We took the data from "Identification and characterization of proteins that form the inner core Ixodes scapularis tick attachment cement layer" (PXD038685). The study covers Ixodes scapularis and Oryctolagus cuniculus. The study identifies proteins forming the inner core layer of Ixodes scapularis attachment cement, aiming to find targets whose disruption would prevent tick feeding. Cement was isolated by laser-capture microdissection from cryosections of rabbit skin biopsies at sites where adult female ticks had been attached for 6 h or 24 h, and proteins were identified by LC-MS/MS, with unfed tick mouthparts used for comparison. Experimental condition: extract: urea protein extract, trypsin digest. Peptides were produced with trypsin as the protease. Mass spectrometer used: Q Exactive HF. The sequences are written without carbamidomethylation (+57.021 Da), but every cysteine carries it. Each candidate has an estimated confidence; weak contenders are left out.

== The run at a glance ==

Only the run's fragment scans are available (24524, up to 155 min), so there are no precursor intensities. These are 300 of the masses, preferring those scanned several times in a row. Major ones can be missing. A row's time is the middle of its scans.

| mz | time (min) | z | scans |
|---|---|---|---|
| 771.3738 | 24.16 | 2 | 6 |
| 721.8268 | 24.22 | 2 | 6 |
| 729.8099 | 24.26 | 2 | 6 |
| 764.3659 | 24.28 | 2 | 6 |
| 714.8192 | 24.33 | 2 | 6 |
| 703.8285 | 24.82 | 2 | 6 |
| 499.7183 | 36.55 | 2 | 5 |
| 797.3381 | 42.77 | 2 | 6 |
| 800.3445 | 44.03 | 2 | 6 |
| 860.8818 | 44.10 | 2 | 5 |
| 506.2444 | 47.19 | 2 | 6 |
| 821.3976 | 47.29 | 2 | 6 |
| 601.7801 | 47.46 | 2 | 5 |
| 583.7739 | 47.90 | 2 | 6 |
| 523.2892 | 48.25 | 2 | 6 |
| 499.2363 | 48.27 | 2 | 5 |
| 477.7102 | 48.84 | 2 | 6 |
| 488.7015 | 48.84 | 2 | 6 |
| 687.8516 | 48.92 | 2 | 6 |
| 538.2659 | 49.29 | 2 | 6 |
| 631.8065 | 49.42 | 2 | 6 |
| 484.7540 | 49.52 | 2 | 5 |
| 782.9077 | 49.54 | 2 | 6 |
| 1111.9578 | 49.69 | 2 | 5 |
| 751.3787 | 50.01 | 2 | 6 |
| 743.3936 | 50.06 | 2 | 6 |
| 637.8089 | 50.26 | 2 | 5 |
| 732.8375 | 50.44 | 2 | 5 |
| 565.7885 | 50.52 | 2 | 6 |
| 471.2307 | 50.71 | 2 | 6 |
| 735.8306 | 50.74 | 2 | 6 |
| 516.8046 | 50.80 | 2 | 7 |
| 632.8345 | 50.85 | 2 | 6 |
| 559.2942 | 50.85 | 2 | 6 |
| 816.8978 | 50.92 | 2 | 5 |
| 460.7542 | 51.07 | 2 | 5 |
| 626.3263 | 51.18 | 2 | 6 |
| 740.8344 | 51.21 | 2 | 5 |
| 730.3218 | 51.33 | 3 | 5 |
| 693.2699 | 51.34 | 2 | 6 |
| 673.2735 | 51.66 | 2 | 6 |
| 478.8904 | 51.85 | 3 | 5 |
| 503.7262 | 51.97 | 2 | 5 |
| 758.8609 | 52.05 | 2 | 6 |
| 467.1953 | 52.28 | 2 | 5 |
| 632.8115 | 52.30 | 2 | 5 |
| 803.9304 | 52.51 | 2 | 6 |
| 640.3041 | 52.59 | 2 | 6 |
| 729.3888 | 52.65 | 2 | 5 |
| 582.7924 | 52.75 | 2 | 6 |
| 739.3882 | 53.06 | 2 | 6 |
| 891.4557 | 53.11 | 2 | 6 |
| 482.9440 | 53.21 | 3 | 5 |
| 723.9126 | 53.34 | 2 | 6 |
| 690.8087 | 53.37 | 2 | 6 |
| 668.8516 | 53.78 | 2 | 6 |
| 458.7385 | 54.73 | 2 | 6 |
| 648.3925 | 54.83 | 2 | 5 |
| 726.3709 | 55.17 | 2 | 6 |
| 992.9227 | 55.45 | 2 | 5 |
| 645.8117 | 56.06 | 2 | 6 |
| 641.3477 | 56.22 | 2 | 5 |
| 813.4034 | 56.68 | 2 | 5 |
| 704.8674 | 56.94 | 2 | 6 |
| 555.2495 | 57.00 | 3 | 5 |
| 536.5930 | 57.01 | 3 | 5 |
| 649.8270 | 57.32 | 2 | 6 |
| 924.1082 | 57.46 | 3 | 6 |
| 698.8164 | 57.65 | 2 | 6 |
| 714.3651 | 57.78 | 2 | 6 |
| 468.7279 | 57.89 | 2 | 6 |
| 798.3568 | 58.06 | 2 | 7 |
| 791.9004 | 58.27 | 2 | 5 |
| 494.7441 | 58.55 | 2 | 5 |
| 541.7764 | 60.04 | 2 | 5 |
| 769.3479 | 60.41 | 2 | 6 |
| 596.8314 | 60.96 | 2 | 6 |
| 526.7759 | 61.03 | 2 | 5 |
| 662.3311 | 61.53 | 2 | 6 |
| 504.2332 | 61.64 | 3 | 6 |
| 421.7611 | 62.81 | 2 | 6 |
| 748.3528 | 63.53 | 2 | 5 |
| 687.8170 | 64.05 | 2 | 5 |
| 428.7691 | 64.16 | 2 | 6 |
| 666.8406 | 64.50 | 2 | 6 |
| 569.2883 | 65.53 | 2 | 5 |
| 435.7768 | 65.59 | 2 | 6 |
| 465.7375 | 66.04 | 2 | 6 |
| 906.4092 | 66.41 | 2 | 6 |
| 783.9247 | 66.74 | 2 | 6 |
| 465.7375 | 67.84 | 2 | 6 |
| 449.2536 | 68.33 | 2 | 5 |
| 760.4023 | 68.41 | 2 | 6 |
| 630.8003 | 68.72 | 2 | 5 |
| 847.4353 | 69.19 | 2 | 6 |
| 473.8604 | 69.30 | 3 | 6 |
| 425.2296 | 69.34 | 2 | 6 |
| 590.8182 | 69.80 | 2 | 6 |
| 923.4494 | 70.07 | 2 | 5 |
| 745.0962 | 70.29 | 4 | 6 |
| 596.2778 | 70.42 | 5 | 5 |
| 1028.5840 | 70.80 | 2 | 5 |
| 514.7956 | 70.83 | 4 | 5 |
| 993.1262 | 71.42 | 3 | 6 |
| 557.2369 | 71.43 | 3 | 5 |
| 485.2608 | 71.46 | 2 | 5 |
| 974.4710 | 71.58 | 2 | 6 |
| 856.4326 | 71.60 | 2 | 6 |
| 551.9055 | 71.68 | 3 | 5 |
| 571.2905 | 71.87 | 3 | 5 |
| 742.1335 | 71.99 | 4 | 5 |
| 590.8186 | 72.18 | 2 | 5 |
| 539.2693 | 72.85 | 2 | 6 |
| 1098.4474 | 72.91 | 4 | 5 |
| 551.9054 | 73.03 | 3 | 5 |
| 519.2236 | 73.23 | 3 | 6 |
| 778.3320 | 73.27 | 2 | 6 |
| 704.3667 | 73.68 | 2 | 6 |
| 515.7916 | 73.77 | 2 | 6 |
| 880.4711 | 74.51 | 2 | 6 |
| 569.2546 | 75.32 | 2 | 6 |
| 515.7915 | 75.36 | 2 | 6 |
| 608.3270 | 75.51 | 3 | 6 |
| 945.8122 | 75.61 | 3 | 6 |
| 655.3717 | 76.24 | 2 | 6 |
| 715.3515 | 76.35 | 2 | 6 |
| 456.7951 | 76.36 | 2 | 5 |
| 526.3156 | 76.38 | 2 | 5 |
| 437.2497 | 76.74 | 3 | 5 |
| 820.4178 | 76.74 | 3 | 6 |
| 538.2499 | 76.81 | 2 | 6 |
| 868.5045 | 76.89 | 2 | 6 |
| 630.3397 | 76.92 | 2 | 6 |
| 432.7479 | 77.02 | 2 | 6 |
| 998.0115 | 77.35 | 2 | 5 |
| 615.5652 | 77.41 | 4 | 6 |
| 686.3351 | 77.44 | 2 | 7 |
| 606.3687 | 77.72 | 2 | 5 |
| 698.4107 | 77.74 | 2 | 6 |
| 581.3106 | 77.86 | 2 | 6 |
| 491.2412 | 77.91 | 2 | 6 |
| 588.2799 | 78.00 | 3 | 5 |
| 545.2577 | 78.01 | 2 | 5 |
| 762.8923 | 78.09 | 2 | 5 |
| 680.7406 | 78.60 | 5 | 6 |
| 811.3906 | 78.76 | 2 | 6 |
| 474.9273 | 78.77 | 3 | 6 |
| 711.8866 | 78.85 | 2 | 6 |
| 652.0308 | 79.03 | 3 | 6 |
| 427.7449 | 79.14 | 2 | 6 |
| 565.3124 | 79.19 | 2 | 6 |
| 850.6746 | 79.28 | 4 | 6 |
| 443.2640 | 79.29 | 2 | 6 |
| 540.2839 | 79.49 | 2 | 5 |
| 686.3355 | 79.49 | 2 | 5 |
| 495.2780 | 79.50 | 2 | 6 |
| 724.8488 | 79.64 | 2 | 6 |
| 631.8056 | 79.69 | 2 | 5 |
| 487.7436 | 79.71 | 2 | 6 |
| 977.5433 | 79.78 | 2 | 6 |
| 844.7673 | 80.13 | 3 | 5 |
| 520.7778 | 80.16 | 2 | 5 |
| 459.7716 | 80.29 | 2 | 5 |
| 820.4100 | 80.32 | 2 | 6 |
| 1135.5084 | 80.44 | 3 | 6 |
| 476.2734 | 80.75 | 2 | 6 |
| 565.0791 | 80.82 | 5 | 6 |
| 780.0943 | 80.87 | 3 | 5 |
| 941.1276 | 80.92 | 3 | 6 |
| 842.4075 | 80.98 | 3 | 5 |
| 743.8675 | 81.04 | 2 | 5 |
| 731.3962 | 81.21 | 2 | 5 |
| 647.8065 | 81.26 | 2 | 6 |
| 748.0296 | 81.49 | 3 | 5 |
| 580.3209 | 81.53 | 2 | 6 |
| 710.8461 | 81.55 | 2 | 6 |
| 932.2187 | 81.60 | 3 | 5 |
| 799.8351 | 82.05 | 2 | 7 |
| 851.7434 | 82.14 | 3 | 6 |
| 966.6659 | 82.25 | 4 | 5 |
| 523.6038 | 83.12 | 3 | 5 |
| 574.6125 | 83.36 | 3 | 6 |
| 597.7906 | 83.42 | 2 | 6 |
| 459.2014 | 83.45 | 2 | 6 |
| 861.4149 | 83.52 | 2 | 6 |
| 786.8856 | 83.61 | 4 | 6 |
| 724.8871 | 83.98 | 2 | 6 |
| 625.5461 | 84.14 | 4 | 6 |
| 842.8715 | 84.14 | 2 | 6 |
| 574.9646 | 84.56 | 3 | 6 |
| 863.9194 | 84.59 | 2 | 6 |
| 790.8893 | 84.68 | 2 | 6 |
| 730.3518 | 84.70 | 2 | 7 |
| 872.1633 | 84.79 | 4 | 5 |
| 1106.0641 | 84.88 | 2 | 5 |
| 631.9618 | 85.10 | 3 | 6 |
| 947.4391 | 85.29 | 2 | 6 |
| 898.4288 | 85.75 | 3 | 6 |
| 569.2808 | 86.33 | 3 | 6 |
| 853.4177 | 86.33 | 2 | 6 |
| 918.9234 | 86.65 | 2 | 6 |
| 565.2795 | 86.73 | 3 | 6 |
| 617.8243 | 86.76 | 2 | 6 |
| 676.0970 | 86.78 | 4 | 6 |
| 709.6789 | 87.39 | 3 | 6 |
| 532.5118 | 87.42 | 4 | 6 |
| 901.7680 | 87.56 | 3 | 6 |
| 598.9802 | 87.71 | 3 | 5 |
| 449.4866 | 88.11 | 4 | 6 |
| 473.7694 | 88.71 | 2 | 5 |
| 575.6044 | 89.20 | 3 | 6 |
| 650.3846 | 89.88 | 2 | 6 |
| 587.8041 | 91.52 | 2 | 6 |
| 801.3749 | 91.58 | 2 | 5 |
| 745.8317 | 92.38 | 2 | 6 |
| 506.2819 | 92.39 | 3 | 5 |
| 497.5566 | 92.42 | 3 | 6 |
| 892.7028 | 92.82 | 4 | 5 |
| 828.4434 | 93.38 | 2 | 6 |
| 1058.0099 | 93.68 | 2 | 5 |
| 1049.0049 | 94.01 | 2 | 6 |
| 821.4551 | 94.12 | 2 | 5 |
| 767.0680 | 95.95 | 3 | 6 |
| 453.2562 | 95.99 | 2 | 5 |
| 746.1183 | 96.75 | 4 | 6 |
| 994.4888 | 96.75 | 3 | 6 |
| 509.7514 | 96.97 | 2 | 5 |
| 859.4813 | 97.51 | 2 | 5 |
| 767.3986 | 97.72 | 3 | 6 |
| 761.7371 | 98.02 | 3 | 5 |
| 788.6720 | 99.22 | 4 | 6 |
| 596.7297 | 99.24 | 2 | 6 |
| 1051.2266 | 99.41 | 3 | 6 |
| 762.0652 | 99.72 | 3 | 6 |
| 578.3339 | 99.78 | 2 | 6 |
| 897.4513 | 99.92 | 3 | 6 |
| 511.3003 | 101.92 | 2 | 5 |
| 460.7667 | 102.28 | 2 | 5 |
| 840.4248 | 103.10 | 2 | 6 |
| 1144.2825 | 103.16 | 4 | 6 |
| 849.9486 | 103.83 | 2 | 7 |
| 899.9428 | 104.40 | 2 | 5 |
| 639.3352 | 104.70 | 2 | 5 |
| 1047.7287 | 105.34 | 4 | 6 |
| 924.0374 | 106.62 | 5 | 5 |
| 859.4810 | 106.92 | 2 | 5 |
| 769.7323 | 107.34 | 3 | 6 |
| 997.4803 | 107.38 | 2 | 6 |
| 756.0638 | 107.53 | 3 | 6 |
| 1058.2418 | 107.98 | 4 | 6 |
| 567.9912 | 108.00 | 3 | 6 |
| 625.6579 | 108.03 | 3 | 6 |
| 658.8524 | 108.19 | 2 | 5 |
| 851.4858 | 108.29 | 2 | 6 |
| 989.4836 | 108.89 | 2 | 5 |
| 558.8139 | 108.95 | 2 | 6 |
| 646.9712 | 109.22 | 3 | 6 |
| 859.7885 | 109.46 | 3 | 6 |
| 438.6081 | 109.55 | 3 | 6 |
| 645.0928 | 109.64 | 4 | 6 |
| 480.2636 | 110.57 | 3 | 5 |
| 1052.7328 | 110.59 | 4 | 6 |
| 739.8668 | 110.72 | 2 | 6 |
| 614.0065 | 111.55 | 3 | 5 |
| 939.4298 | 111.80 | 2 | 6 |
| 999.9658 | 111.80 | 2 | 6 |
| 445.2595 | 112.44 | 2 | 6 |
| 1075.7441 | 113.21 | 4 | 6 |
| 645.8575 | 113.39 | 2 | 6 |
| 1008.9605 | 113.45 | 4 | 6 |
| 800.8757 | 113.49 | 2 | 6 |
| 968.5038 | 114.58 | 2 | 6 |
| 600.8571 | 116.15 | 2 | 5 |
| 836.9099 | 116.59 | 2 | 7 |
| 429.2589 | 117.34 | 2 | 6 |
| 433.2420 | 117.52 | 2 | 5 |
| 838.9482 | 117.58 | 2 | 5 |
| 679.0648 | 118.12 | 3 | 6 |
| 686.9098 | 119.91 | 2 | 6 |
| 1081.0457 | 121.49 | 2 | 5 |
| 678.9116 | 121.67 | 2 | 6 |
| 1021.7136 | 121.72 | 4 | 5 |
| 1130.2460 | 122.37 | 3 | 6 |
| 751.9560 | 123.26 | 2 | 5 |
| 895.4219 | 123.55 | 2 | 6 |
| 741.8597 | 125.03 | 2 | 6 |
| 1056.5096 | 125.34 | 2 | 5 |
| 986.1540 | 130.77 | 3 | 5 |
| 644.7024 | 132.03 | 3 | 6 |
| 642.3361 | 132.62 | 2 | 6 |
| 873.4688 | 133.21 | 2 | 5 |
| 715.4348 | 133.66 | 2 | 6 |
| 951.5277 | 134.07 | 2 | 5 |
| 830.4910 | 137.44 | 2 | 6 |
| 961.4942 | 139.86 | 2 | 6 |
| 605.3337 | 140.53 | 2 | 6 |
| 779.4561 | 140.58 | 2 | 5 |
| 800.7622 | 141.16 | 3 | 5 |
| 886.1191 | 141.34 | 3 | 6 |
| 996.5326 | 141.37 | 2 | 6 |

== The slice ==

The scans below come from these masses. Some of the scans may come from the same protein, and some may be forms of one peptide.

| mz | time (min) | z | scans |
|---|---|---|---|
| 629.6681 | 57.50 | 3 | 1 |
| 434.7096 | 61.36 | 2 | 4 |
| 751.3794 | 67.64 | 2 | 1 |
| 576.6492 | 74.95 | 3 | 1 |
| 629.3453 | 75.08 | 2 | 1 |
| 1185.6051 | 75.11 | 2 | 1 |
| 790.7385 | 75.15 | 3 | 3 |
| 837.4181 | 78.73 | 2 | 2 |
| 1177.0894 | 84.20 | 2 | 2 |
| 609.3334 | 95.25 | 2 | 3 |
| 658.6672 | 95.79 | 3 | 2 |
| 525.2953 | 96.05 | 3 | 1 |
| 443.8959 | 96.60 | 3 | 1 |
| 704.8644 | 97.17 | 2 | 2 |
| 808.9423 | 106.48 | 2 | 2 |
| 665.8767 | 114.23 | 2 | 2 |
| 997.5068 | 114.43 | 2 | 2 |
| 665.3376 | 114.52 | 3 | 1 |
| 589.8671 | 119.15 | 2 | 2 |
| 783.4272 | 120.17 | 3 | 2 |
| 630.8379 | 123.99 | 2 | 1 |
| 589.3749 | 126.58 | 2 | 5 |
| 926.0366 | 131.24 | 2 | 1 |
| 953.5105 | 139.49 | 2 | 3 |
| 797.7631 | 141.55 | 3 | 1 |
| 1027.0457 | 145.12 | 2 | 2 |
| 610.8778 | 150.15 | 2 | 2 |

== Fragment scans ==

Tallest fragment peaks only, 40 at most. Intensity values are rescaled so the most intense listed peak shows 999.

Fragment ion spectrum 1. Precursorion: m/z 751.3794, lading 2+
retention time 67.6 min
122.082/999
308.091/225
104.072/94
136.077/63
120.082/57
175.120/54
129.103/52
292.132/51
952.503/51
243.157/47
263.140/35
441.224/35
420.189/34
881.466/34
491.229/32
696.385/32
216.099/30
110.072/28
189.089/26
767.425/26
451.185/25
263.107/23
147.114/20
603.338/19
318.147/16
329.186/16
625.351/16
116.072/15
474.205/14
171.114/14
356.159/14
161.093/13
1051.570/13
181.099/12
Peptide call: STFDVANAAAIHER (99%)
From: Putative serine proteinase inhibitor (A0A4D5S348)
Labelled peaks: {"immonium F": 120.082, "y1": 175.120, "y9": 952.503, "y3": 441.224, "y8": 881.466, "y6": 696.385, "immonium H": 110.072, "b2": 189.089, "y7": 767.425, "b4": 451.185, "b3-H2O": 318.147, "y5": 625.351, "a2": 161.093, "y10": 1051.570}

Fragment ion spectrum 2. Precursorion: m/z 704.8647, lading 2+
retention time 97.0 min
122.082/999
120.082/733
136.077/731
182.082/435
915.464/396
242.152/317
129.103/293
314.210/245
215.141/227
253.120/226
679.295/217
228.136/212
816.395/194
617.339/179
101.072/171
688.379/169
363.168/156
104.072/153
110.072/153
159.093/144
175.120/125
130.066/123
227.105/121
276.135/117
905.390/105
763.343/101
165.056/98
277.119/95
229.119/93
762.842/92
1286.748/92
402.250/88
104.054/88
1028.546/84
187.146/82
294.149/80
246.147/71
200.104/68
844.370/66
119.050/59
Peptide call: SGLKEDWVLQAY (90%)
From: Putative serine proteinase inhibitor (A0A4D5S348)
Labelled peaks: {"immonium Y": 136.077, "y1": 182.082, "b8": 915.464, "y2": 253.120, "b7": 816.395, "immonium Q": 101.072, "y3-H2O": 363.168, "immonium W": 159.093, "b9": 1028.546}

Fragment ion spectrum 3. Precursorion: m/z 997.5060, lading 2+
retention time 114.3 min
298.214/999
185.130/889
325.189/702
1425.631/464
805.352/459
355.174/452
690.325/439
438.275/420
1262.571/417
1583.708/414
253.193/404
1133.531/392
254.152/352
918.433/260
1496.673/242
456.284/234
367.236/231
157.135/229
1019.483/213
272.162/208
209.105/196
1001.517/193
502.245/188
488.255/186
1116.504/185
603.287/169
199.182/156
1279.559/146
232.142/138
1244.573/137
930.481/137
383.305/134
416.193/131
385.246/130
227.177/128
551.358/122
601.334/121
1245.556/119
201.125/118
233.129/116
Peptide call: LALLSAYENTLDSTFHAQ (99%)
From: Putative serine proteinase inhibitor (A0A4D5S348)
Labelled peaks: {"b3": 298.214, "b2": 185.130, "y12": 1425.631, "y7": 805.352, "y3": 355.174, "y6": 690.325, "y11": 1262.571, "y14": 1583.708, "y10": 1133.531, "internal-LSA-H2O": 254.152, "y8": 918.433, "y13": 1496.673, "a2": 157.135, "y9": 1019.483, "internal-LSA": 272.162, "internal-HA": 209.105, "y4": 502.245, "y10-NH3": 1116.504, "y5": 603.287, "internal-LL-CO": 199.182, "internal-ALLS": 385.246, "internal-LL": 227.177, "b6-H2O": 551.358, "y11-NH3": 1245.556, "internal-LS": 201.125}

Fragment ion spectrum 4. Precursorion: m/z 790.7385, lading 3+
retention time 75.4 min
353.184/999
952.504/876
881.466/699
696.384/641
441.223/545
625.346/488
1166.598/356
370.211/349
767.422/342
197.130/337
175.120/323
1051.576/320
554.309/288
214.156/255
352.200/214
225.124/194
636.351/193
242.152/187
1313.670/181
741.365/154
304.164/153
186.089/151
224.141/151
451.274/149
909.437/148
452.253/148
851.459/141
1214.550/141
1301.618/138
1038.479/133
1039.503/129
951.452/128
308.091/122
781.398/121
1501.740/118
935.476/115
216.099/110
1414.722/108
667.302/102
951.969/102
Relative to scan 1, the neutral mass is about 868.45 Da heavier. Shared peaks include scan 1's y1, y3, y5, y6, y7, y8, y9 and y10.
Peptide call: QLQVGQSQSTFDVANAAAIHER (99%)
From: Putative serine proteinase inhibitor (A0A4D5S348)
Labelled peaks: {"b3-NH3": 353.184, "y9": 952.504, "y8": 881.466, "y6": 696.384, "y3": 441.223, "y5": 625.346, "y11": 1166.598, "b3": 370.211, "y7": 767.422, "y1": 175.120, "y10": 1051.576, "y4": 554.309, "a2": 214.156, "b3-H2O": 352.200, "b2-NH3": 225.124, "b6-H2O": 636.351, "b2": 242.152, "y12": 1313.670, "y2": 304.164, "internal-GQ": 186.089, "b2-H2O": 224.141, "b4-H2O": 451.274, "b4-NH3": 452.253, "b12-H2O": 1301.618, "y14": 1501.740, "y9-NH3": 935.476, "internal-QS": 216.099, "y13": 1414.722}

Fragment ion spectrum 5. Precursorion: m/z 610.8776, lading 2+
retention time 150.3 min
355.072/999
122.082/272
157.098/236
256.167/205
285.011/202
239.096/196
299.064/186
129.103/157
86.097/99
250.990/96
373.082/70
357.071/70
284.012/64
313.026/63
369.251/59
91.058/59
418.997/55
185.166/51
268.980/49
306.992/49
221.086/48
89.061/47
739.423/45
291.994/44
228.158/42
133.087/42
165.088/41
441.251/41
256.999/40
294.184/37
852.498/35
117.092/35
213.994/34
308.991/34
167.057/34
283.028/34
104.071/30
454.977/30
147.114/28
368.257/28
Peptide call: (+43.01)-LVLLNAIFFK (90%)
From: Putative serine proteinase inhibitor (A0A4D5S348)
Labelled peaks: {"b1": 157.098, "b2": 256.167, "a1": 129.103, "immonium L/I": 86.097, "b3": 369.251, "y6": 739.423, "y3": 441.251, "y2": 294.184, "y7": 852.498, "y1": 147.114}

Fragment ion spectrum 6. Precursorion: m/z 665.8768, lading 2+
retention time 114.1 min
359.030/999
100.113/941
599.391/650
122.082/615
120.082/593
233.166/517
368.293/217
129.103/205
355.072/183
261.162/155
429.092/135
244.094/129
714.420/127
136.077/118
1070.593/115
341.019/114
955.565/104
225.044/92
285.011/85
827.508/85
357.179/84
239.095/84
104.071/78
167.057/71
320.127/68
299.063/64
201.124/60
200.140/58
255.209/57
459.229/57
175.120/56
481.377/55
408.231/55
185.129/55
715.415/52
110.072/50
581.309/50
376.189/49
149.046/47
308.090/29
Peptide call: LFDGALDPLTRL (90%)
From: Putative serine proteinase inhibitor (A0A4D5S348)
Labelled peaks: {"y5": 599.391, "immonium F": 120.082, "a2": 233.166, "b2": 261.162, "internal-DGA": 244.094, "y6": 714.420, "y10": 1070.593, "y9": 955.565, "y7": 827.508, "internal-DGAL": 357.179, "internal-FDG": 320.127, "b3": 376.189}

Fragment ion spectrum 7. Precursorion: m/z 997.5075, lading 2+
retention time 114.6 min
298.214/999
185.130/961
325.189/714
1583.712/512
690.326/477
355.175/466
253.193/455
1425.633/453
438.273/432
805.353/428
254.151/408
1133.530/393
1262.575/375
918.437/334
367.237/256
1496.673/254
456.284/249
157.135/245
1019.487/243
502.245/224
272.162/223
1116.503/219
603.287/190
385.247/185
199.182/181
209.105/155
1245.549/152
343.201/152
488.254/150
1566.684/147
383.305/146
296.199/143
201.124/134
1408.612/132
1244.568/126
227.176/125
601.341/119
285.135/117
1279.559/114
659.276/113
Same precursor as scan 3 and at about the same time. Shared peaks include that scan's y7, y8, y9, y10, y11, y12, y13 and y14.
Peptide call: LALLSAYENTLDSTFHAQ (99%)
From: Putative serine proteinase inhibitor (A0A4D5S348)
Labelled peaks: {"b3": 298.214, "b2": 185.130, "y14": 1583.712, "y6": 690.326, "y3": 355.175, "y12": 1425.633, "y7": 805.353, "internal-LSA-H2O": 254.151, "y10": 1133.530, "y11": 1262.575, "y8": 918.437, "y13": 1496.673, "a2": 157.135, "y9": 1019.487, "y4": 502.245, "internal-LSA": 272.162, "y10-NH3": 1116.503, "y5": 603.287, "internal-ALLS": 385.247, "internal-LL-CO": 199.182, "internal-HA": 209.105, "y11-NH3": 1245.549, "y14-NH3": 1566.684, "internal-LS": 201.124, "y12-NH3": 1408.612, "y11-H2O": 1244.568, "internal-LL": 227.176, "internal-FH": 285.135}

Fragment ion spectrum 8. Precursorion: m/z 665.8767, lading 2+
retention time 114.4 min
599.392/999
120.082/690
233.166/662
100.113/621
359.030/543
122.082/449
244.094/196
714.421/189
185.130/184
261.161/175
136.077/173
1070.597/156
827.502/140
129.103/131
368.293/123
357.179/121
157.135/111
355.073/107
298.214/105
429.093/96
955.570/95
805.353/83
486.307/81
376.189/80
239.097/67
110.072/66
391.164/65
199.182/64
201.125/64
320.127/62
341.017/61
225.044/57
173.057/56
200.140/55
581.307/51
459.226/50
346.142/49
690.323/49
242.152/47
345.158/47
The same precursor as scan 6 and at about the same time. Recurring here: that scan's b2, b3, y5, y6, y7, y9 and y10.
Peptide call: LFDGALDPLTRL (90%)
From: Putative serine proteinase inhibitor (A0A4D5S348)
Labelled peaks: {"y5": 599.392, "immonium F": 120.082, "a2": 233.166, "internal-DGA": 244.094, "y6": 714.421, "internal-AL": 185.130, "b2": 261.161, "y10": 1070.597, "y7": 827.502, "internal-DGAL": 357.179, "internal-AL-CO": 157.135, "y9": 955.570, "b3": 376.189, "internal-FDGA": 391.164, "internal-FDG": 320.127, "internal-DG": 173.057, "internal-GAL": 242.152}

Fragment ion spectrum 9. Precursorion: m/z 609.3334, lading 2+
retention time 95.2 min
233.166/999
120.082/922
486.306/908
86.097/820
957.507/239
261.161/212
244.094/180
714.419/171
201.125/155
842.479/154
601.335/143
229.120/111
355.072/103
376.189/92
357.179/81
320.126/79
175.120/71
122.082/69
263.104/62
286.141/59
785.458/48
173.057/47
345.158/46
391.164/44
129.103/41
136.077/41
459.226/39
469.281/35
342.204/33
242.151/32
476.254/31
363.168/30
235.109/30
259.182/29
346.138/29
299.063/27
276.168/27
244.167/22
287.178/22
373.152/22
Compared with scan 8, the neutral mass is about 113.09 Da lighter. Shared peaks include scan 8's b2 and b3. Moved by the same mass: scan 8's y5 to 486.306 (y4 here), y6 to 601.335 (y5 here), y7 to 714.419 (y6 here), y9 to 842.479 (y8 here), y10 to 957.507 (y9 here).
Peptide call: LFDGALDPLTR (99%)
From: Putative serine proteinase inhibitor (A0A4D5S348)
Labelled peaks: {"a2": 233.166, "immonium F": 120.082, "y4": 486.306, "immonium L/I": 86.097, "y9": 957.507, "b2": 261.161, "internal-DGA": 244.094, "y6": 714.419, "internal-LD-CO": 201.125, "y8": 842.479, "y5": 601.335, "internal-LD": 229.120, "b3": 376.189, "internal-DGAL": 357.179, "internal-FDG": 320.126, "y1": 175.120, "internal-FD": 263.104, "y7": 785.458, "internal-DG": 173.057, "internal-FDGA": 391.164, "y4-NH3": 469.281, "internal-GAL": 242.151, "internal-FD-CO": 235.109, "y2": 276.168}

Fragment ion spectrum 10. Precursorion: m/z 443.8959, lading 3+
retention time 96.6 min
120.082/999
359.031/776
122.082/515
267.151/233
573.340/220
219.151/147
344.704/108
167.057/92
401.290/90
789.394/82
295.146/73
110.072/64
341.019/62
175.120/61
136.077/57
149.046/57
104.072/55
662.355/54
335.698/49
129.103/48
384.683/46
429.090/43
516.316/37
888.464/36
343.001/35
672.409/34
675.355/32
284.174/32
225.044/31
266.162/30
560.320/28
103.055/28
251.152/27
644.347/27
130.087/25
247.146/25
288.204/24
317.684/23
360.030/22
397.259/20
Peptide call: FFFVNDYLHK (99%)
From: Chitin-binding type-2 domain-containing protein (IscW_ISCW009481, B7Q1A5)
Labelled peaks: {"immonium F": 120.082, "a2": 267.151, "y6": 789.394, "b2": 295.146, "immonium H": 110.072, "immonium Y": 136.077, "y1-H2O": 129.103, "y7": 888.464, "y5": 675.355, "y2": 284.174, "y2-H2O": 266.162, "y4": 560.320, "y1-NH3": 130.087, "y3": 397.259}

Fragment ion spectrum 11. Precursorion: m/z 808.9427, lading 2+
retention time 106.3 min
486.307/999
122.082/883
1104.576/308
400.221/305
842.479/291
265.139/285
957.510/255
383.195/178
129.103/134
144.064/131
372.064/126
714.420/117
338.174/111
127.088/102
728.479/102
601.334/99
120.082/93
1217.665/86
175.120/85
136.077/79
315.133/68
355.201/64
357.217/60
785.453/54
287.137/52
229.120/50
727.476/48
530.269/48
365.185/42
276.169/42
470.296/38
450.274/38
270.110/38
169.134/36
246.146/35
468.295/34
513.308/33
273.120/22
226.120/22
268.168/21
Compared with scan 9, this peptide measures about 399.22 Da heavier. Recurring here: scan 9's y1, y2, y4, y5, y6, y7, y8 and y9.
Peptide call: IDK(+43.01)LFDGALDPLTR (85%)
From: Putative serine proteinase inhibitor (A0A4D5S348)
Labelled peaks: {"y4": 486.307, "y10": 1104.576, "b3": 400.221, "y8": 842.479, "y9": 957.510, "b3-NH3": 383.195, "y6": 714.420, "y5": 601.334, "immonium F": 120.082, "y11": 1217.665, "y1": 175.120, "y7": 785.453, "internal-DK(+43.01)": 287.137, "b2": 229.120, "y2": 276.169, "y4-H2O": 468.295, "b4": 513.308}

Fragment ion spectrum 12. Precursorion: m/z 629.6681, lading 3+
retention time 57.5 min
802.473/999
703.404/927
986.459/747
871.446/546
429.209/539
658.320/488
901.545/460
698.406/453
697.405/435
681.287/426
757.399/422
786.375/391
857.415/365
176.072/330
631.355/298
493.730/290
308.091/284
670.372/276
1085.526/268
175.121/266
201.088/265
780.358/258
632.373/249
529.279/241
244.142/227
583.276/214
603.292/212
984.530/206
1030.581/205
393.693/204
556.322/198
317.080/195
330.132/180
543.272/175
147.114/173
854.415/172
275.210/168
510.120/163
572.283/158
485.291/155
Peptide call: SRPSTEQAEVVAEEVKK (99%)
From: Uncharacterized protein (IscW_ISCW005014, B7PE34)
Labelled peaks: {"y7": 802.473, "y6": 703.404, "b9": 986.459, "b8^2": 429.209, "b6": 658.320, "y8": 901.545, "b7": 786.375, "b8": 857.415, "b9^2": 493.730, "b10": 1085.526, "internal-AE": 201.088, "y5": 632.373, "b5": 529.279, "b2": 244.142, "y9": 1030.581, "b7^2": 393.693, "internal-AEE": 330.132, "b10^2": 543.272, "y1": 147.114, "y2": 275.210}

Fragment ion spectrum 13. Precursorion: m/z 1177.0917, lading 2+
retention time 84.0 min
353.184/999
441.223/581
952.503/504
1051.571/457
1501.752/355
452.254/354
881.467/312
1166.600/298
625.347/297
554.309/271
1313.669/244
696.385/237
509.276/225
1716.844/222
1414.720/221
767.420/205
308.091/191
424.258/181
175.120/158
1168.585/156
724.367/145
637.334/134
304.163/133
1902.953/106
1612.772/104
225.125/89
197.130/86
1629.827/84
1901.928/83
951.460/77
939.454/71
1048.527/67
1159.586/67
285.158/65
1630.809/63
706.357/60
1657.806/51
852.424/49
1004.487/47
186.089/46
Compared with scan 4, the neutral mass is about 17.02 Da lighter. The peaks in common include scan 4's y7, y8, y9, y10, y11, y12, y13 and y14. Moved by the same mass: that scan's b2 to 225.125, b3 to 353.184.
Peptide call: (-17.03)-QLQVGQSQSTFDVANAAAIHER (99%)
From: Putative serine proteinase inhibitor (A0A4D5S348)
Labelled peaks: {"b3": 353.184, "y3": 441.223, "y9": 952.503, "y10": 1051.571, "y14": 1501.752, "b4": 452.254, "y8": 881.467, "y11": 1166.600, "y5": 625.347, "y4": 554.309, "y12": 1313.669, "y6": 696.385, "b5": 509.276, "y16": 1716.844, "y13": 1414.720, "y7": 767.420, "a4": 424.258, "y1": 175.120, "p-NH3^2": 1168.585, "b7": 724.367, "b6": 637.334, "y2": 304.163, "y15-NH3": 1612.772, "b2": 225.125, "a2": 197.130, "y18": 1901.928, "y18^2": 951.460, "b9": 939.454, "internal-QVG": 285.158, "b7-H2O": 706.357, "b16": 1657.806, "b8": 852.424, "internal-GQ": 186.089}

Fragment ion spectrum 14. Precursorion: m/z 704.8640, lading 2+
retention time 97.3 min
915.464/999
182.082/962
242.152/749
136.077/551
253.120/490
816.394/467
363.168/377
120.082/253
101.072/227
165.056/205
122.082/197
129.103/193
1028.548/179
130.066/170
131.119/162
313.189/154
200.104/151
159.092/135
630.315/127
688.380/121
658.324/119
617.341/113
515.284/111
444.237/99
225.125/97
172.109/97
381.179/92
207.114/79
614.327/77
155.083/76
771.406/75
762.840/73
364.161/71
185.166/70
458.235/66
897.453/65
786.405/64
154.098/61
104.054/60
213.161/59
Same precursor as scan 2 and at about the same time. Recurring here: that scan's b7, b8, b9, y1 and y2.
Peptide call: SGLKEDWVLQAY (99%)
From: Putative serine proteinase inhibitor (A0A4D5S348)
Labelled peaks: {"b8": 915.464, "y1": 182.082, "internal-LQ": 242.152, "immonium Y": 136.077, "y2": 253.120, "b7": 816.394, "y3-H2O": 363.168, "immonium Q": 101.072, "b9": 1028.548, "internal-LQA": 313.189, "internal-QA": 200.104, "immonium W": 159.092, "b6": 630.315, "b5": 515.284, "internal-QA-CO": 172.109, "y3": 381.179, "b11^2": 614.327, "internal-VL-CO": 185.166, "b8^2": 458.235, "b8-H2O": 897.453, "internal-VL": 213.161}

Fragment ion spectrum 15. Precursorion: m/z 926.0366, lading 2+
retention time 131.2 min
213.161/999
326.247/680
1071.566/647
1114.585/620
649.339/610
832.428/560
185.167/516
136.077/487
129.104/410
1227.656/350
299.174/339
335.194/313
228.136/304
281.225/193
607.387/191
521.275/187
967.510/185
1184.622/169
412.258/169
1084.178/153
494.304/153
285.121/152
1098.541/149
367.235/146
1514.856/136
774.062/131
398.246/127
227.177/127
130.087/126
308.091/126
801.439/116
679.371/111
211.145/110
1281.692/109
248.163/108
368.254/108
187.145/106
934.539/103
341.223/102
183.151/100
Peptide call: LVLLNAIFFK(+43.01)GAWSTK (90%)
From: Putative serine proteinase inhibitor (A0A4D5S348)
Labelled peaks: {"b2": 213.161, "b3": 326.247, "y9": 1114.585, "y6": 649.339, "a2": 185.167, "y1-H2O": 129.104, "y10": 1227.656, "internal-LNA": 299.174, "y3": 335.194, "internal-LN": 228.136, "b6-NH3": 607.387, "y4": 521.275, "y8": 967.510, "internal-LLNA": 412.258, "internal-LL": 227.177, "y1-NH3": 130.087, "y11-NH3": 1281.692, "y2": 248.163, "internal-LLN": 341.223}

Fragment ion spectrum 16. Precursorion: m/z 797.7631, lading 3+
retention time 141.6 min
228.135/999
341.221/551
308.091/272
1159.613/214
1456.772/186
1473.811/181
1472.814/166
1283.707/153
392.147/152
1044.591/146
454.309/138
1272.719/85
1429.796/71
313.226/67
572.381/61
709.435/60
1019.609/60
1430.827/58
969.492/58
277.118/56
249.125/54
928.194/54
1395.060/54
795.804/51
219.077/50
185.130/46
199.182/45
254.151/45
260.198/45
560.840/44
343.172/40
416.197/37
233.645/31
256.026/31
Peptide call: (+43.01)-LALLSAYENTLDSTFHAQLLK (40%)
From: Putative serine proteinase inhibitor (A0A4D5S348), if the peptide is right
Labelled peaks: {"b2": 228.135, "b3": 341.221, "y10": 1159.613, "y9": 1044.591, "b4": 454.309, "a3": 313.226, "y5": 572.381, "y6": 709.435, "y17^2": 969.492, "internal-TF": 249.125, "internal-AL": 185.130, "y2": 260.198}

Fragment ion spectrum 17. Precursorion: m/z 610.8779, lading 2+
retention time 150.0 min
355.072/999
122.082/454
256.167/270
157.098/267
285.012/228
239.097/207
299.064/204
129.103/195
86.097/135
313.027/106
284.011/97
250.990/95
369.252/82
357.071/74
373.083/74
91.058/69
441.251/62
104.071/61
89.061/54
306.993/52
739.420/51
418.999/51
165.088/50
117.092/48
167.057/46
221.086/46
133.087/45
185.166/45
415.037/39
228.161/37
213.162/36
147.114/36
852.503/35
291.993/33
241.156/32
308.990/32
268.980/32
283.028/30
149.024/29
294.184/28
The same precursor as scan 5 and at about the same time. Shared peaks include that scan's b1, b2, b3, y1, y2, y3, y6 and y7.
Peptide call: (+43.01)-LVLLNAIFFK (90%)
From: Putative serine proteinase inhibitor (A0A4D5S348)
Labelled peaks: {"b2": 256.167, "b1": 157.098, "a1": 129.103, "immonium L/I": 86.097, "b3": 369.252, "y3": 441.251, "y6": 739.420, "y1": 147.114, "y7": 852.503, "y2": 294.184}

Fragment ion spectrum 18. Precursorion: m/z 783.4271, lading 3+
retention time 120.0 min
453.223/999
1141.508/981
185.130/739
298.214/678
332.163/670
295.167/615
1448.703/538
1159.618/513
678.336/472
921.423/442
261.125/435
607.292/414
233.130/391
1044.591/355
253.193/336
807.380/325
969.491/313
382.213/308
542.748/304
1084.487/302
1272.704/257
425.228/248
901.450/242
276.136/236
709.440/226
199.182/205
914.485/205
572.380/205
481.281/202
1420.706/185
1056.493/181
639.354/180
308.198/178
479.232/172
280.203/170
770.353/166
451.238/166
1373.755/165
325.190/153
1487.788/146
Compared with scan 7, the neutral mass is about 354.26 Da heavier. The peaks in common include that scan's b2 and b3. Shifted by that mass: scan 7's y3 to 709.440 (y6 here), y6 to 1044.591 (y9 here), y7 to 1159.618 (y10 here), y8 to 1272.704 (y11 here), y9 to 1373.755 (y12 here).
Peptide call: LALLSAYENTLDSTFHAQLLK (99%)
From: Putative serine proteinase inhibitor (A0A4D5S348)
Labelled peaks: {"b2": 185.130, "b3": 298.214, "y10": 1159.618, "y9": 1044.591, "y17^2": 969.491, "y11": 1272.704, "y6": 709.440, "y5": 572.380, "b3-H2O": 280.203, "y12": 1373.755, "y13": 1487.788}

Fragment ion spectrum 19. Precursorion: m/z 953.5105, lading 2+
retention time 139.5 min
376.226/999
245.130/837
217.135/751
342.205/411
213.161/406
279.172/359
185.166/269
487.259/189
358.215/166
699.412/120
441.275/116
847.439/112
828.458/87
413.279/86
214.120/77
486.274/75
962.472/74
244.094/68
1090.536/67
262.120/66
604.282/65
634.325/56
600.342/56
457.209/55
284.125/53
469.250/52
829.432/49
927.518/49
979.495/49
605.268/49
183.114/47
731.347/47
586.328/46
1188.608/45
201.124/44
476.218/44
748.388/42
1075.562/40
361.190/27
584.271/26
Peptide call: LVEVPFLEFNVDQPFL (90%)
From: Putative serine proteinase inhibitor (A0A4D5S348)
Labelled peaks: {"y3": 376.226, "internal-PF": 245.130, "internal-PF-CO": 217.135, "b3": 342.205, "b2": 213.161, "y2": 279.172, "a2": 185.166, "y4-NH3": 487.259, "y3-H2O": 358.215, "b4": 441.275, "a4": 413.279, "internal-NV": 214.120, "y4-H2O": 486.274, "y8-NH3": 962.472, "internal-DQ": 244.094, "y9-H2O": 1090.536, "internal-FN": 262.120, "internal-PFLEF": 634.325, "internal-NVDQ": 457.209, "b8": 927.518, "y8": 979.495, "internal-FNVD": 476.218, "internal-FNV": 361.190}

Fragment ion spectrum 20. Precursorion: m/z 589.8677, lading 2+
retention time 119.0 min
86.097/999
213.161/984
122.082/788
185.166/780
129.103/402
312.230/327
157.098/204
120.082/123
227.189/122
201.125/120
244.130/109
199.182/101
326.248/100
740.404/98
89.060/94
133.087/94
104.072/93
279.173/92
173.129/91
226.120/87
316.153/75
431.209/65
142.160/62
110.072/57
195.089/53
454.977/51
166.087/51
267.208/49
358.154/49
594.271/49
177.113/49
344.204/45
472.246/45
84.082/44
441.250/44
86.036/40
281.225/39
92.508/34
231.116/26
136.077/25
Peptide call: unknown

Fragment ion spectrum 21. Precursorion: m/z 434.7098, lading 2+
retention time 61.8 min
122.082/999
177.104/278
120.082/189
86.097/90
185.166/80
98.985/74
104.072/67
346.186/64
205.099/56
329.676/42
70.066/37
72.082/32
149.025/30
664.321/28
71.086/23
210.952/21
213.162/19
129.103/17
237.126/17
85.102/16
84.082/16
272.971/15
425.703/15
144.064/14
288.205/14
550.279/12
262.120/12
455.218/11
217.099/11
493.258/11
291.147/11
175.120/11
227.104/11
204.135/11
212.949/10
Peptide call: FGGGGFGGGR (90%)
From: Keratin, type II cytoskeletal 2 epidermal (KRT2, P35908, Homo sapiens) (or a close relative), a common contaminant
Labelled peaks: {"a2": 177.104, "immonium F": 120.082, "y4": 346.186, "b2": 205.099, "y8": 664.321, "p-H2O^2": 425.703, "y6": 550.279, "b3": 262.120, "y5": 493.258, "y1": 175.120}

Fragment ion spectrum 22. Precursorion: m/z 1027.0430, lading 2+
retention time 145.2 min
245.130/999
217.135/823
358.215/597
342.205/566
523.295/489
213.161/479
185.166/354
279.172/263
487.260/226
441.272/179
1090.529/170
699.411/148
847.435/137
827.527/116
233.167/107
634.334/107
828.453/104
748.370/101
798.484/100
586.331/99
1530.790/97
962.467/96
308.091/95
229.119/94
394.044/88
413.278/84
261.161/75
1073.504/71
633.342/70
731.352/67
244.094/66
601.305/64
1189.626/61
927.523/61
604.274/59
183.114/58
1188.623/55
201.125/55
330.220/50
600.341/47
Compared with scan 19, the neutral mass is about 147.06 Da heavier. The peaks in common include that scan's b2, b3, b4 and b8. Moved by the same mass: scan 19's y3 to 523.295 (y4 here).
Peptide call: LVEVPFLEFNVDQPFLF (99%)
From: Putative serine proteinase inhibitor (A0A4D5S348)
Labelled peaks: {"internal-PF": 245.130, "internal-PF-CO": 217.135, "internal-PFL": 358.215, "b3": 342.205, "y4": 523.295, "b2": 213.161, "a2": 185.166, "y2": 279.172, "internal-PFLE": 487.260, "b4": 441.272, "y7-H2O": 847.435, "y5-NH3": 634.334, "y6-H2O": 748.370, "b7": 798.484, "b13": 1530.790, "y8-NH3": 962.467, "internal-VE": 229.119, "a4": 413.278, "y2-H2O": 261.161, "internal-DQ": 244.094, "b8": 927.523, "internal-VE-CO": 201.125}

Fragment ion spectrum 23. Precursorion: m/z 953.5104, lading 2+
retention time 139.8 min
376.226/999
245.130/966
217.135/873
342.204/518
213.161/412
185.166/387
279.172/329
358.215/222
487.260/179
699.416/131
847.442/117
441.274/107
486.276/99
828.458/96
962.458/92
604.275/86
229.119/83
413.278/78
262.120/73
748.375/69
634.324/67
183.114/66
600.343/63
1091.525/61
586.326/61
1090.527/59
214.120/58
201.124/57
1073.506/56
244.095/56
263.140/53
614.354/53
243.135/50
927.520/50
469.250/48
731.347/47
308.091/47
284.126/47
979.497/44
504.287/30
The same precursor as scan 19 and at about the same time. The peaks in common include that scan's b2, b3, b4, b8, y2, y3 and y8.
Peptide call: LVEVPFLEFNVDQPFL (90%)
From: Putative serine proteinase inhibitor (A0A4D5S348)
Labelled peaks: {"y3": 376.226, "internal-PF": 245.130, "internal-PF-CO": 217.135, "b3": 342.204, "b2": 213.161, "a2": 185.166, "y2": 279.172, "y3-H2O": 358.215, "y4-NH3": 487.260, "b4": 441.274, "y4-H2O": 486.276, "internal-VE": 229.119, "a4": 413.278, "internal-FN": 262.120, "internal-PFLEFN": 748.375, "internal-PFLEF": 634.324, "y9-H2O isotope": 1091.525, "y9-H2O": 1090.527, "internal-NV": 214.120, "internal-VE-CO": 201.124, "internal-DQ": 244.095, "internal-LE": 243.135, "b8": 927.520, "y8": 979.497, "y4": 504.287}

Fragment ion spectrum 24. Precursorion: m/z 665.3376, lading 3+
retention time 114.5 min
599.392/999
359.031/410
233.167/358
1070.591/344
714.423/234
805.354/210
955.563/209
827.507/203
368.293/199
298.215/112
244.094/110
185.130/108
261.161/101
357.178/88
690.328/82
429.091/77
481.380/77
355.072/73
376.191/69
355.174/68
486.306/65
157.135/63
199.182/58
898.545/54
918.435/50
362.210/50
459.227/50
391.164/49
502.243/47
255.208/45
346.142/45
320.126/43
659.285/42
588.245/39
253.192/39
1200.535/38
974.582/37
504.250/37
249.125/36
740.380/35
The same neutral mass as scan 3, in a different charge state and at about the same time. Shared peaks include that scan's b2, b3, y3, y4, y6, y7 and y8.
Peptide call: LALLSAYENTLDSTFHAQ (90%)
From: Putative serine proteinase inhibitor (A0A4D5S348)
Labelled peaks: {"b7-H2O": 714.423, "y7": 805.354, "b3": 298.215, "b2": 185.130, "y6": 690.328, "y3": 355.174, "a2": 157.135, "y8": 918.435, "y4": 502.243}

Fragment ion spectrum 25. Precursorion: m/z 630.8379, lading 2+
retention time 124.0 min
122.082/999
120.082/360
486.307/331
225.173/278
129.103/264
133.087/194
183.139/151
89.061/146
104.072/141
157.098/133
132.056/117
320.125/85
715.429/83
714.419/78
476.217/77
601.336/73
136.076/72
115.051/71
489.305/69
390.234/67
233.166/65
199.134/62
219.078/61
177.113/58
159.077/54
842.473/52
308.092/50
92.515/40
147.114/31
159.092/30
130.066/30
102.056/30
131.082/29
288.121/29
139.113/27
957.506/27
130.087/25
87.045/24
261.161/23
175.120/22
Relative to scan 9, this peptide measures about 43.01 Da heavier. Shared peaks include scan 9's y1, y4, y5, y6, y8 and y9.
Peptide call: (+43.01)-LFDGALDPLTR (90%)
From: Putative serine proteinase inhibitor (A0A4D5S348)
Labelled peaks: {"immonium F": 120.082, "y4": 486.307, "a1": 129.103, "b1": 157.098, "internal-FDG": 320.125, "y6": 714.419, "b4": 476.217, "y5": 601.336, "y8": 842.473, "y9": 957.506, "y1": 175.120}

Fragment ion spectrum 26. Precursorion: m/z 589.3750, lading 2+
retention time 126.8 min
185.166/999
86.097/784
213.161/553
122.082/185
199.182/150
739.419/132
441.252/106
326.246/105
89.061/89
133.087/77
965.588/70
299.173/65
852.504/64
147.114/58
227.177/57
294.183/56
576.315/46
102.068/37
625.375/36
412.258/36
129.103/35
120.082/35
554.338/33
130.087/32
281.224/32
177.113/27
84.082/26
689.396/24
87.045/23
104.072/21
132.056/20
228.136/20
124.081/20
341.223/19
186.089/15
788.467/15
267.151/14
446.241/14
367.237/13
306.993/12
Against scan 5, this peptide measures about 43.01 Da lighter. Recurring here: that scan's y1, y2, y3, y6 and y7. Moved by the same mass: that scan's b2 to 213.161, b3 to 326.246.
Peptide call: LVLLNAIFFK (99%)
From: Putative serine proteinase inhibitor (A0A4D5S348)
Labelled peaks: {"a2": 185.166, "immonium L/I": 86.097, "b2": 213.161, "internal-LL-CO": 199.182, "y6": 739.419, "y3": 441.252, "b3": 326.246, "y8": 965.588, "internal-LNA": 299.173, "y7": 852.504, "y1": 147.114, "internal-LL": 227.177, "y2": 294.183, "y5": 625.375, "internal-LLNA": 412.258, "y1-H2O": 129.103, "immonium F": 120.082, "y4": 554.338, "y1-NH3": 130.087, "immonium K-NH3": 84.082, "internal-LN": 228.136, "internal-LLN": 341.223, "internal-NA": 186.089, "internal-NAIF": 446.241}

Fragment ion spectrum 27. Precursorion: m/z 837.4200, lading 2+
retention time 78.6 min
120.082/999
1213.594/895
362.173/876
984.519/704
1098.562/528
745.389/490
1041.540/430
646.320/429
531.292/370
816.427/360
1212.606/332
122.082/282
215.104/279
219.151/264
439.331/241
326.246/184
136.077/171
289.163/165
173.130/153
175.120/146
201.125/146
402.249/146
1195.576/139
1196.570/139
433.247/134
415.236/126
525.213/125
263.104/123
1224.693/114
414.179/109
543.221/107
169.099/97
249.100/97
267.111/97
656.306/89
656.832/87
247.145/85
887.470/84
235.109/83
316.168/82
Peptide call: VDFVN(+0.98)GGPAAVDEINR (85%)
From: Putative serine proteinase inhibitor (A0A4D5S348)
Labelled peaks: {"immonium F": 120.082, "y12": 1213.594, "b3": 362.173, "y9": 984.519, "y11": 1098.562, "y6": 745.389, "y10": 1041.540, "y5": 646.320, "y4": 531.292, "y7": 816.427, "b2": 215.104, "internal-FV-CO": 219.151, "y2": 289.163, "y1": 175.120, "y3": 402.249, "y12-H2O": 1195.576, "y12-NH3": 1196.570, "internal-DF": 263.104, "internal-PA": 169.099, "y13^2": 656.832, "internal-FV": 247.145, "y8": 887.470, "internal-DF-CO": 235.109}

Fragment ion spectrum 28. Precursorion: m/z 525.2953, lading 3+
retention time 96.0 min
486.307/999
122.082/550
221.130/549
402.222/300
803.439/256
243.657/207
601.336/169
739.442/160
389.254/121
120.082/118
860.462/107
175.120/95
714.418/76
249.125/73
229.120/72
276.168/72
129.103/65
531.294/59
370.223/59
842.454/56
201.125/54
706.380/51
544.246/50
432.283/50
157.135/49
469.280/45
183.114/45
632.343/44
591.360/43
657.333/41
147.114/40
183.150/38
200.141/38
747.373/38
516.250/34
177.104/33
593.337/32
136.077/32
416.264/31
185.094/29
Compared with scan 11, this peptide measures about 43.01 Da lighter. Shared peaks include scan 11's b2, y1, y2, y4, y5 and y6.
Peptide call: IDKLFDGALDPLTR (98%)
From: Putative serine proteinase inhibitor (A0A4D5S348)
Labelled peaks: {"y4": 486.307, "y4^2": 243.657, "y5": 601.336, "y3": 389.254, "immonium F": 120.082, "b8": 860.462, "y1": 175.120, "y6": 714.418, "b2": 229.120, "y2": 276.168, "b8-H2O": 842.454, "a2": 201.125, "y4-NH3": 469.280}

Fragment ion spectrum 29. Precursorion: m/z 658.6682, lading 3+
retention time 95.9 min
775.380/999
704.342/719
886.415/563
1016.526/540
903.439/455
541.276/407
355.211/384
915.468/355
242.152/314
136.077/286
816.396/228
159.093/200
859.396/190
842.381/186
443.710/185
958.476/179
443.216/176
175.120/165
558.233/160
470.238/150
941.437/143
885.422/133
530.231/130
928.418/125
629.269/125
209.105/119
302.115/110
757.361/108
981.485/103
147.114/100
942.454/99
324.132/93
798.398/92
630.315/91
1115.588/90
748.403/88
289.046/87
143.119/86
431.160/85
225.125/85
Peptide call: SGLK(+43.01)EDWVLQAYADHAK (25%); else (+43.01)-SGLKEDWVLQAYADHAK (20%)
From: Putative serine proteinase inhibitor (A0A4D5S348), if the peptide is right
Labelled peaks (first sequence): {"y7": 775.380, "y6": 704.342, "y8-NH3": 886.415, "y9": 1016.526, "y8": 903.439, "y5": 541.276, "y3": 355.211, "y15^2": 915.468, "internal-LQ": 242.152, "immonium Y": 136.077, "immonium W": 159.093, "b7": 859.396, "b7-NH3": 842.381, "y8-NH3^2": 443.710, "b8": 958.476, "y8-H2O^2": 443.216, "y4": 470.238, "b8-NH3": 941.437, "y8-H2O": 885.422, "internal-EDWV": 530.231, "internal-HA": 209.105, "internal-DW": 302.115, "y7-H2O": 757.361, "y1": 147.114, "internal-ADH": 324.132, "y10": 1115.588, "internal-EDW": 431.160}

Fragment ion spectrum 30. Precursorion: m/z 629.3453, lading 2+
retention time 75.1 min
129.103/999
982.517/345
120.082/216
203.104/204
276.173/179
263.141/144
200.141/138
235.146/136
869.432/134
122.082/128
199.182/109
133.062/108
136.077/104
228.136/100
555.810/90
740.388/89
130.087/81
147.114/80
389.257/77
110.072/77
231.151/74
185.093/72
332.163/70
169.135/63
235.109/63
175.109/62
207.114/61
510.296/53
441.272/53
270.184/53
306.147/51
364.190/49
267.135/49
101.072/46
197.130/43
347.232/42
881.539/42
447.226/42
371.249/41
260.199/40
Peptide call: FKLETEYSLK (99%)
From: Putative serine proteinase inhibitor (A0A4D5S348)
Labelled peaks: {"y1-H2O": 129.103, "y8": 982.517, "immonium F": 120.082, "b2": 276.173, "y7": 869.432, "immonium Y": 136.077, "y9^2": 555.810, "y6": 740.388, "y1-NH3": 130.087, "y1": 147.114, "b3": 389.257, "y4": 510.296, "internal-YSL": 364.190, "y3": 347.232, "b7-H2O^2": 447.226, "b3-H2O": 371.249, "y2": 260.199}

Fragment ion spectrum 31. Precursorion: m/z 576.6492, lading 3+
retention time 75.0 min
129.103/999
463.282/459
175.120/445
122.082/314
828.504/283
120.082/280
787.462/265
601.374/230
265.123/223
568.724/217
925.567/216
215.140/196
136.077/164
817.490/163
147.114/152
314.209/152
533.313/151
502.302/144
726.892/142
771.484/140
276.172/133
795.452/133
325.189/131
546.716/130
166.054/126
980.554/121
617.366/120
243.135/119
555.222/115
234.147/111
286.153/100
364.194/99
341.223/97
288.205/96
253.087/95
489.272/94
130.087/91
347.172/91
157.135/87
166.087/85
Against scan 30, the neutral mass is about 470.25 Da heavier. Shared peaks include that scan's b2 and y1. Shifted by that mass: scan 30's y3 to 817.490 (y7 here), y4 to 980.554 (y8 here).
Peptide call: FKLETEYSLKDNLK (90%)
From: Putative serine proteinase inhibitor (A0A4D5S348)
Labelled peaks: {"y1-H2O": 129.103, "immonium F": 120.082, "immonium Y": 136.077, "y7": 817.490, "y1": 147.114, "y12^2": 726.892, "b2": 276.172, "y8": 980.554, "y5": 617.366, "y4": 489.272, "y1-NH3": 130.087}

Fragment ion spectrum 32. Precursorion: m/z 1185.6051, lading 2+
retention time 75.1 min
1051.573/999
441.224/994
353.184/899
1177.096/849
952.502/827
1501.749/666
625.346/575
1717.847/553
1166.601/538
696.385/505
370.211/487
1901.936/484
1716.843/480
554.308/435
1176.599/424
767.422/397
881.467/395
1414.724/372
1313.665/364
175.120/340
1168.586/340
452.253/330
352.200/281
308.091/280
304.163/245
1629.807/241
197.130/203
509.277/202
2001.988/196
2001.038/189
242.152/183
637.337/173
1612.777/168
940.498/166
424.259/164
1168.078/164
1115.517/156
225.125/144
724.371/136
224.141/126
Same neutral mass as scan 4, in a different charge state and at about the same time. Recurring here: that scan's y7, y8, y9, y10, y11, y12, y13 and y14.
Peptide call: QLQVGQSQSTFDVANAAAIHER (99%)
From: Putative serine proteinase inhibitor (A0A4D5S348)
Labelled peaks: {"y10": 1051.573, "y3": 441.224, "b3-NH3": 353.184, "p-NH3^2": 1177.096, "y9": 952.502, "y14": 1501.749, "y5": 625.346, "y16 isotope": 1717.847, "y11": 1166.601, "y6": 696.385, "b3": 370.211, "y18": 1901.936, "y16": 1716.843, "y4": 554.308, "p-H2O^2": 1176.599, "y7": 767.422, "y8": 881.467, "y13": 1414.724, "y12": 1313.665, "y1": 175.120, "b4-NH3": 452.253, "b3-H2O": 352.200, "y2": 304.163, "y15": 1629.807, "b5-NH3": 509.277, "b2": 242.152, "b6-NH3": 637.337, "y15-NH3": 1612.777, "b2-NH3": 225.125, "b7-NH3": 724.371, "b2-H2O": 224.141}

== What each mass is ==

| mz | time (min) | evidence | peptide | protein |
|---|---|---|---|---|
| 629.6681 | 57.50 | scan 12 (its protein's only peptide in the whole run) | SRPSTEQAEVVAEEVKK | Uncharacterized protein (B7PE34) (rests on one peptide) |
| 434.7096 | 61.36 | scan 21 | FGGGGFGGGR | KRT2 of Homo sapiens (or a close relative), a contaminant |
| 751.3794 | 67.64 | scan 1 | STFDVANAAAIHER | Putative serine proteinase inhibitor (A0A4D5S348) |
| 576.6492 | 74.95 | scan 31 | FKLETEYSLKDNLK | Putative serine proteinase inhibitor (A0A4D5S348) |
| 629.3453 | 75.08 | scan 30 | FKLETEYSLK | Putative serine proteinase inhibitor (A0A4D5S348) |
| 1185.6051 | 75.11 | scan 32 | QLQVGQSQSTFDVANAAAIHER | Putative serine proteinase inhibitor (A0A4D5S348) |
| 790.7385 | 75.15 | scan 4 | QLQVGQSQSTFDVANAAAIHER | Putative serine proteinase inhibitor (A0A4D5S348) |
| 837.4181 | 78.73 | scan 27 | VDFVN(+0.98)GGPAAVDEINR | Putative serine proteinase inhibitor (A0A4D5S348) |
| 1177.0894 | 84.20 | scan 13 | (-17.03)-QLQVGQSQSTFDVANAAAIHER | Putative serine proteinase inhibitor (A0A4D5S348) |
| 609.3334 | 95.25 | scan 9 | LFDGALDPLTR | Putative serine proteinase inhibitor (A0A4D5S348) |
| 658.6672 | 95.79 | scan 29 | SGLK(+43.01)EDWVLQAYADHAK (only a guess) | Putative serine proteinase inhibitor (A0A4D5S348), if the peptide is right |
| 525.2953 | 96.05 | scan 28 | IDKLFDGALDPLTR | Putative serine proteinase inhibitor (A0A4D5S348) |
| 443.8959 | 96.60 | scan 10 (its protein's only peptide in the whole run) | FFFVNDYLHK | Chitin-binding type-2 domain-containing protein (B7Q1A5) (rests on one peptide) |
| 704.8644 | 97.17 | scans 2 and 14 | SGLKEDWVLQAY | Putative serine proteinase inhibitor (A0A4D5S348) |
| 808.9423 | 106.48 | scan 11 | IDK(+43.01)LFDGALDPLTR | Putative serine proteinase inhibitor (A0A4D5S348) |
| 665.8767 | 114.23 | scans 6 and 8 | LFDGALDPLTRL | Putative serine proteinase inhibitor (A0A4D5S348) |
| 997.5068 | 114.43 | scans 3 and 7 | LALLSAYENTLDSTFHAQ | Putative serine proteinase inhibitor (A0A4D5S348) |
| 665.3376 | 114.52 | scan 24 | LALLSAYENTLDSTFHAQ | Putative serine proteinase inhibitor (A0A4D5S348) |
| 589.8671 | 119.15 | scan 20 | unlabelled | - |
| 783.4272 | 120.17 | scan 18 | LALLSAYENTLDSTFHAQLLK | Putative serine proteinase inhibitor (A0A4D5S348) |
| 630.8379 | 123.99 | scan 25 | (+43.01)-LFDGALDPLTR | Putative serine proteinase inhibitor (A0A4D5S348) |
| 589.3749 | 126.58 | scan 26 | LVLLNAIFFK | Putative serine proteinase inhibitor (A0A4D5S348) |
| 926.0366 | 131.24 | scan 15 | LVLLNAIFFK(+43.01)GAWSTK | Putative serine proteinase inhibitor (A0A4D5S348) |
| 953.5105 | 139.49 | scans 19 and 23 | LVEVPFLEFNVDQPFL | Putative serine proteinase inhibitor (A0A4D5S348) |
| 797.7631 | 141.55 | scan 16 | (+43.01)-LALLSAYENTLDSTFHAQLLK (only a guess) | Putative serine proteinase inhibitor (A0A4D5S348), if the peptide is right |
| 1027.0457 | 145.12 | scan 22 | LVEVPFLEFNVDQPFLF | Putative serine proteinase inhibitor (A0A4D5S348) |
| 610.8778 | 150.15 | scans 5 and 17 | (+43.01)-LVLLNAIFFK | Putative serine proteinase inhibitor (A0A4D5S348) |

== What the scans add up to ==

- Scans 1, 2, 3, 4, 5, 6, 7, 8, 9, 11, 13, 14, 15, 17, 18, 19, 22, 23, 24, 25, 26, 27, 28, 30, 31 and 32: 15 peptides of Putative serine proteinase inhibitor (A0A4D5S348). These scans cover residues 89-100, 106-164, 174-203, 299-312 and 367-383 of its 407 residues. Scans 16 and 29 may belong here too.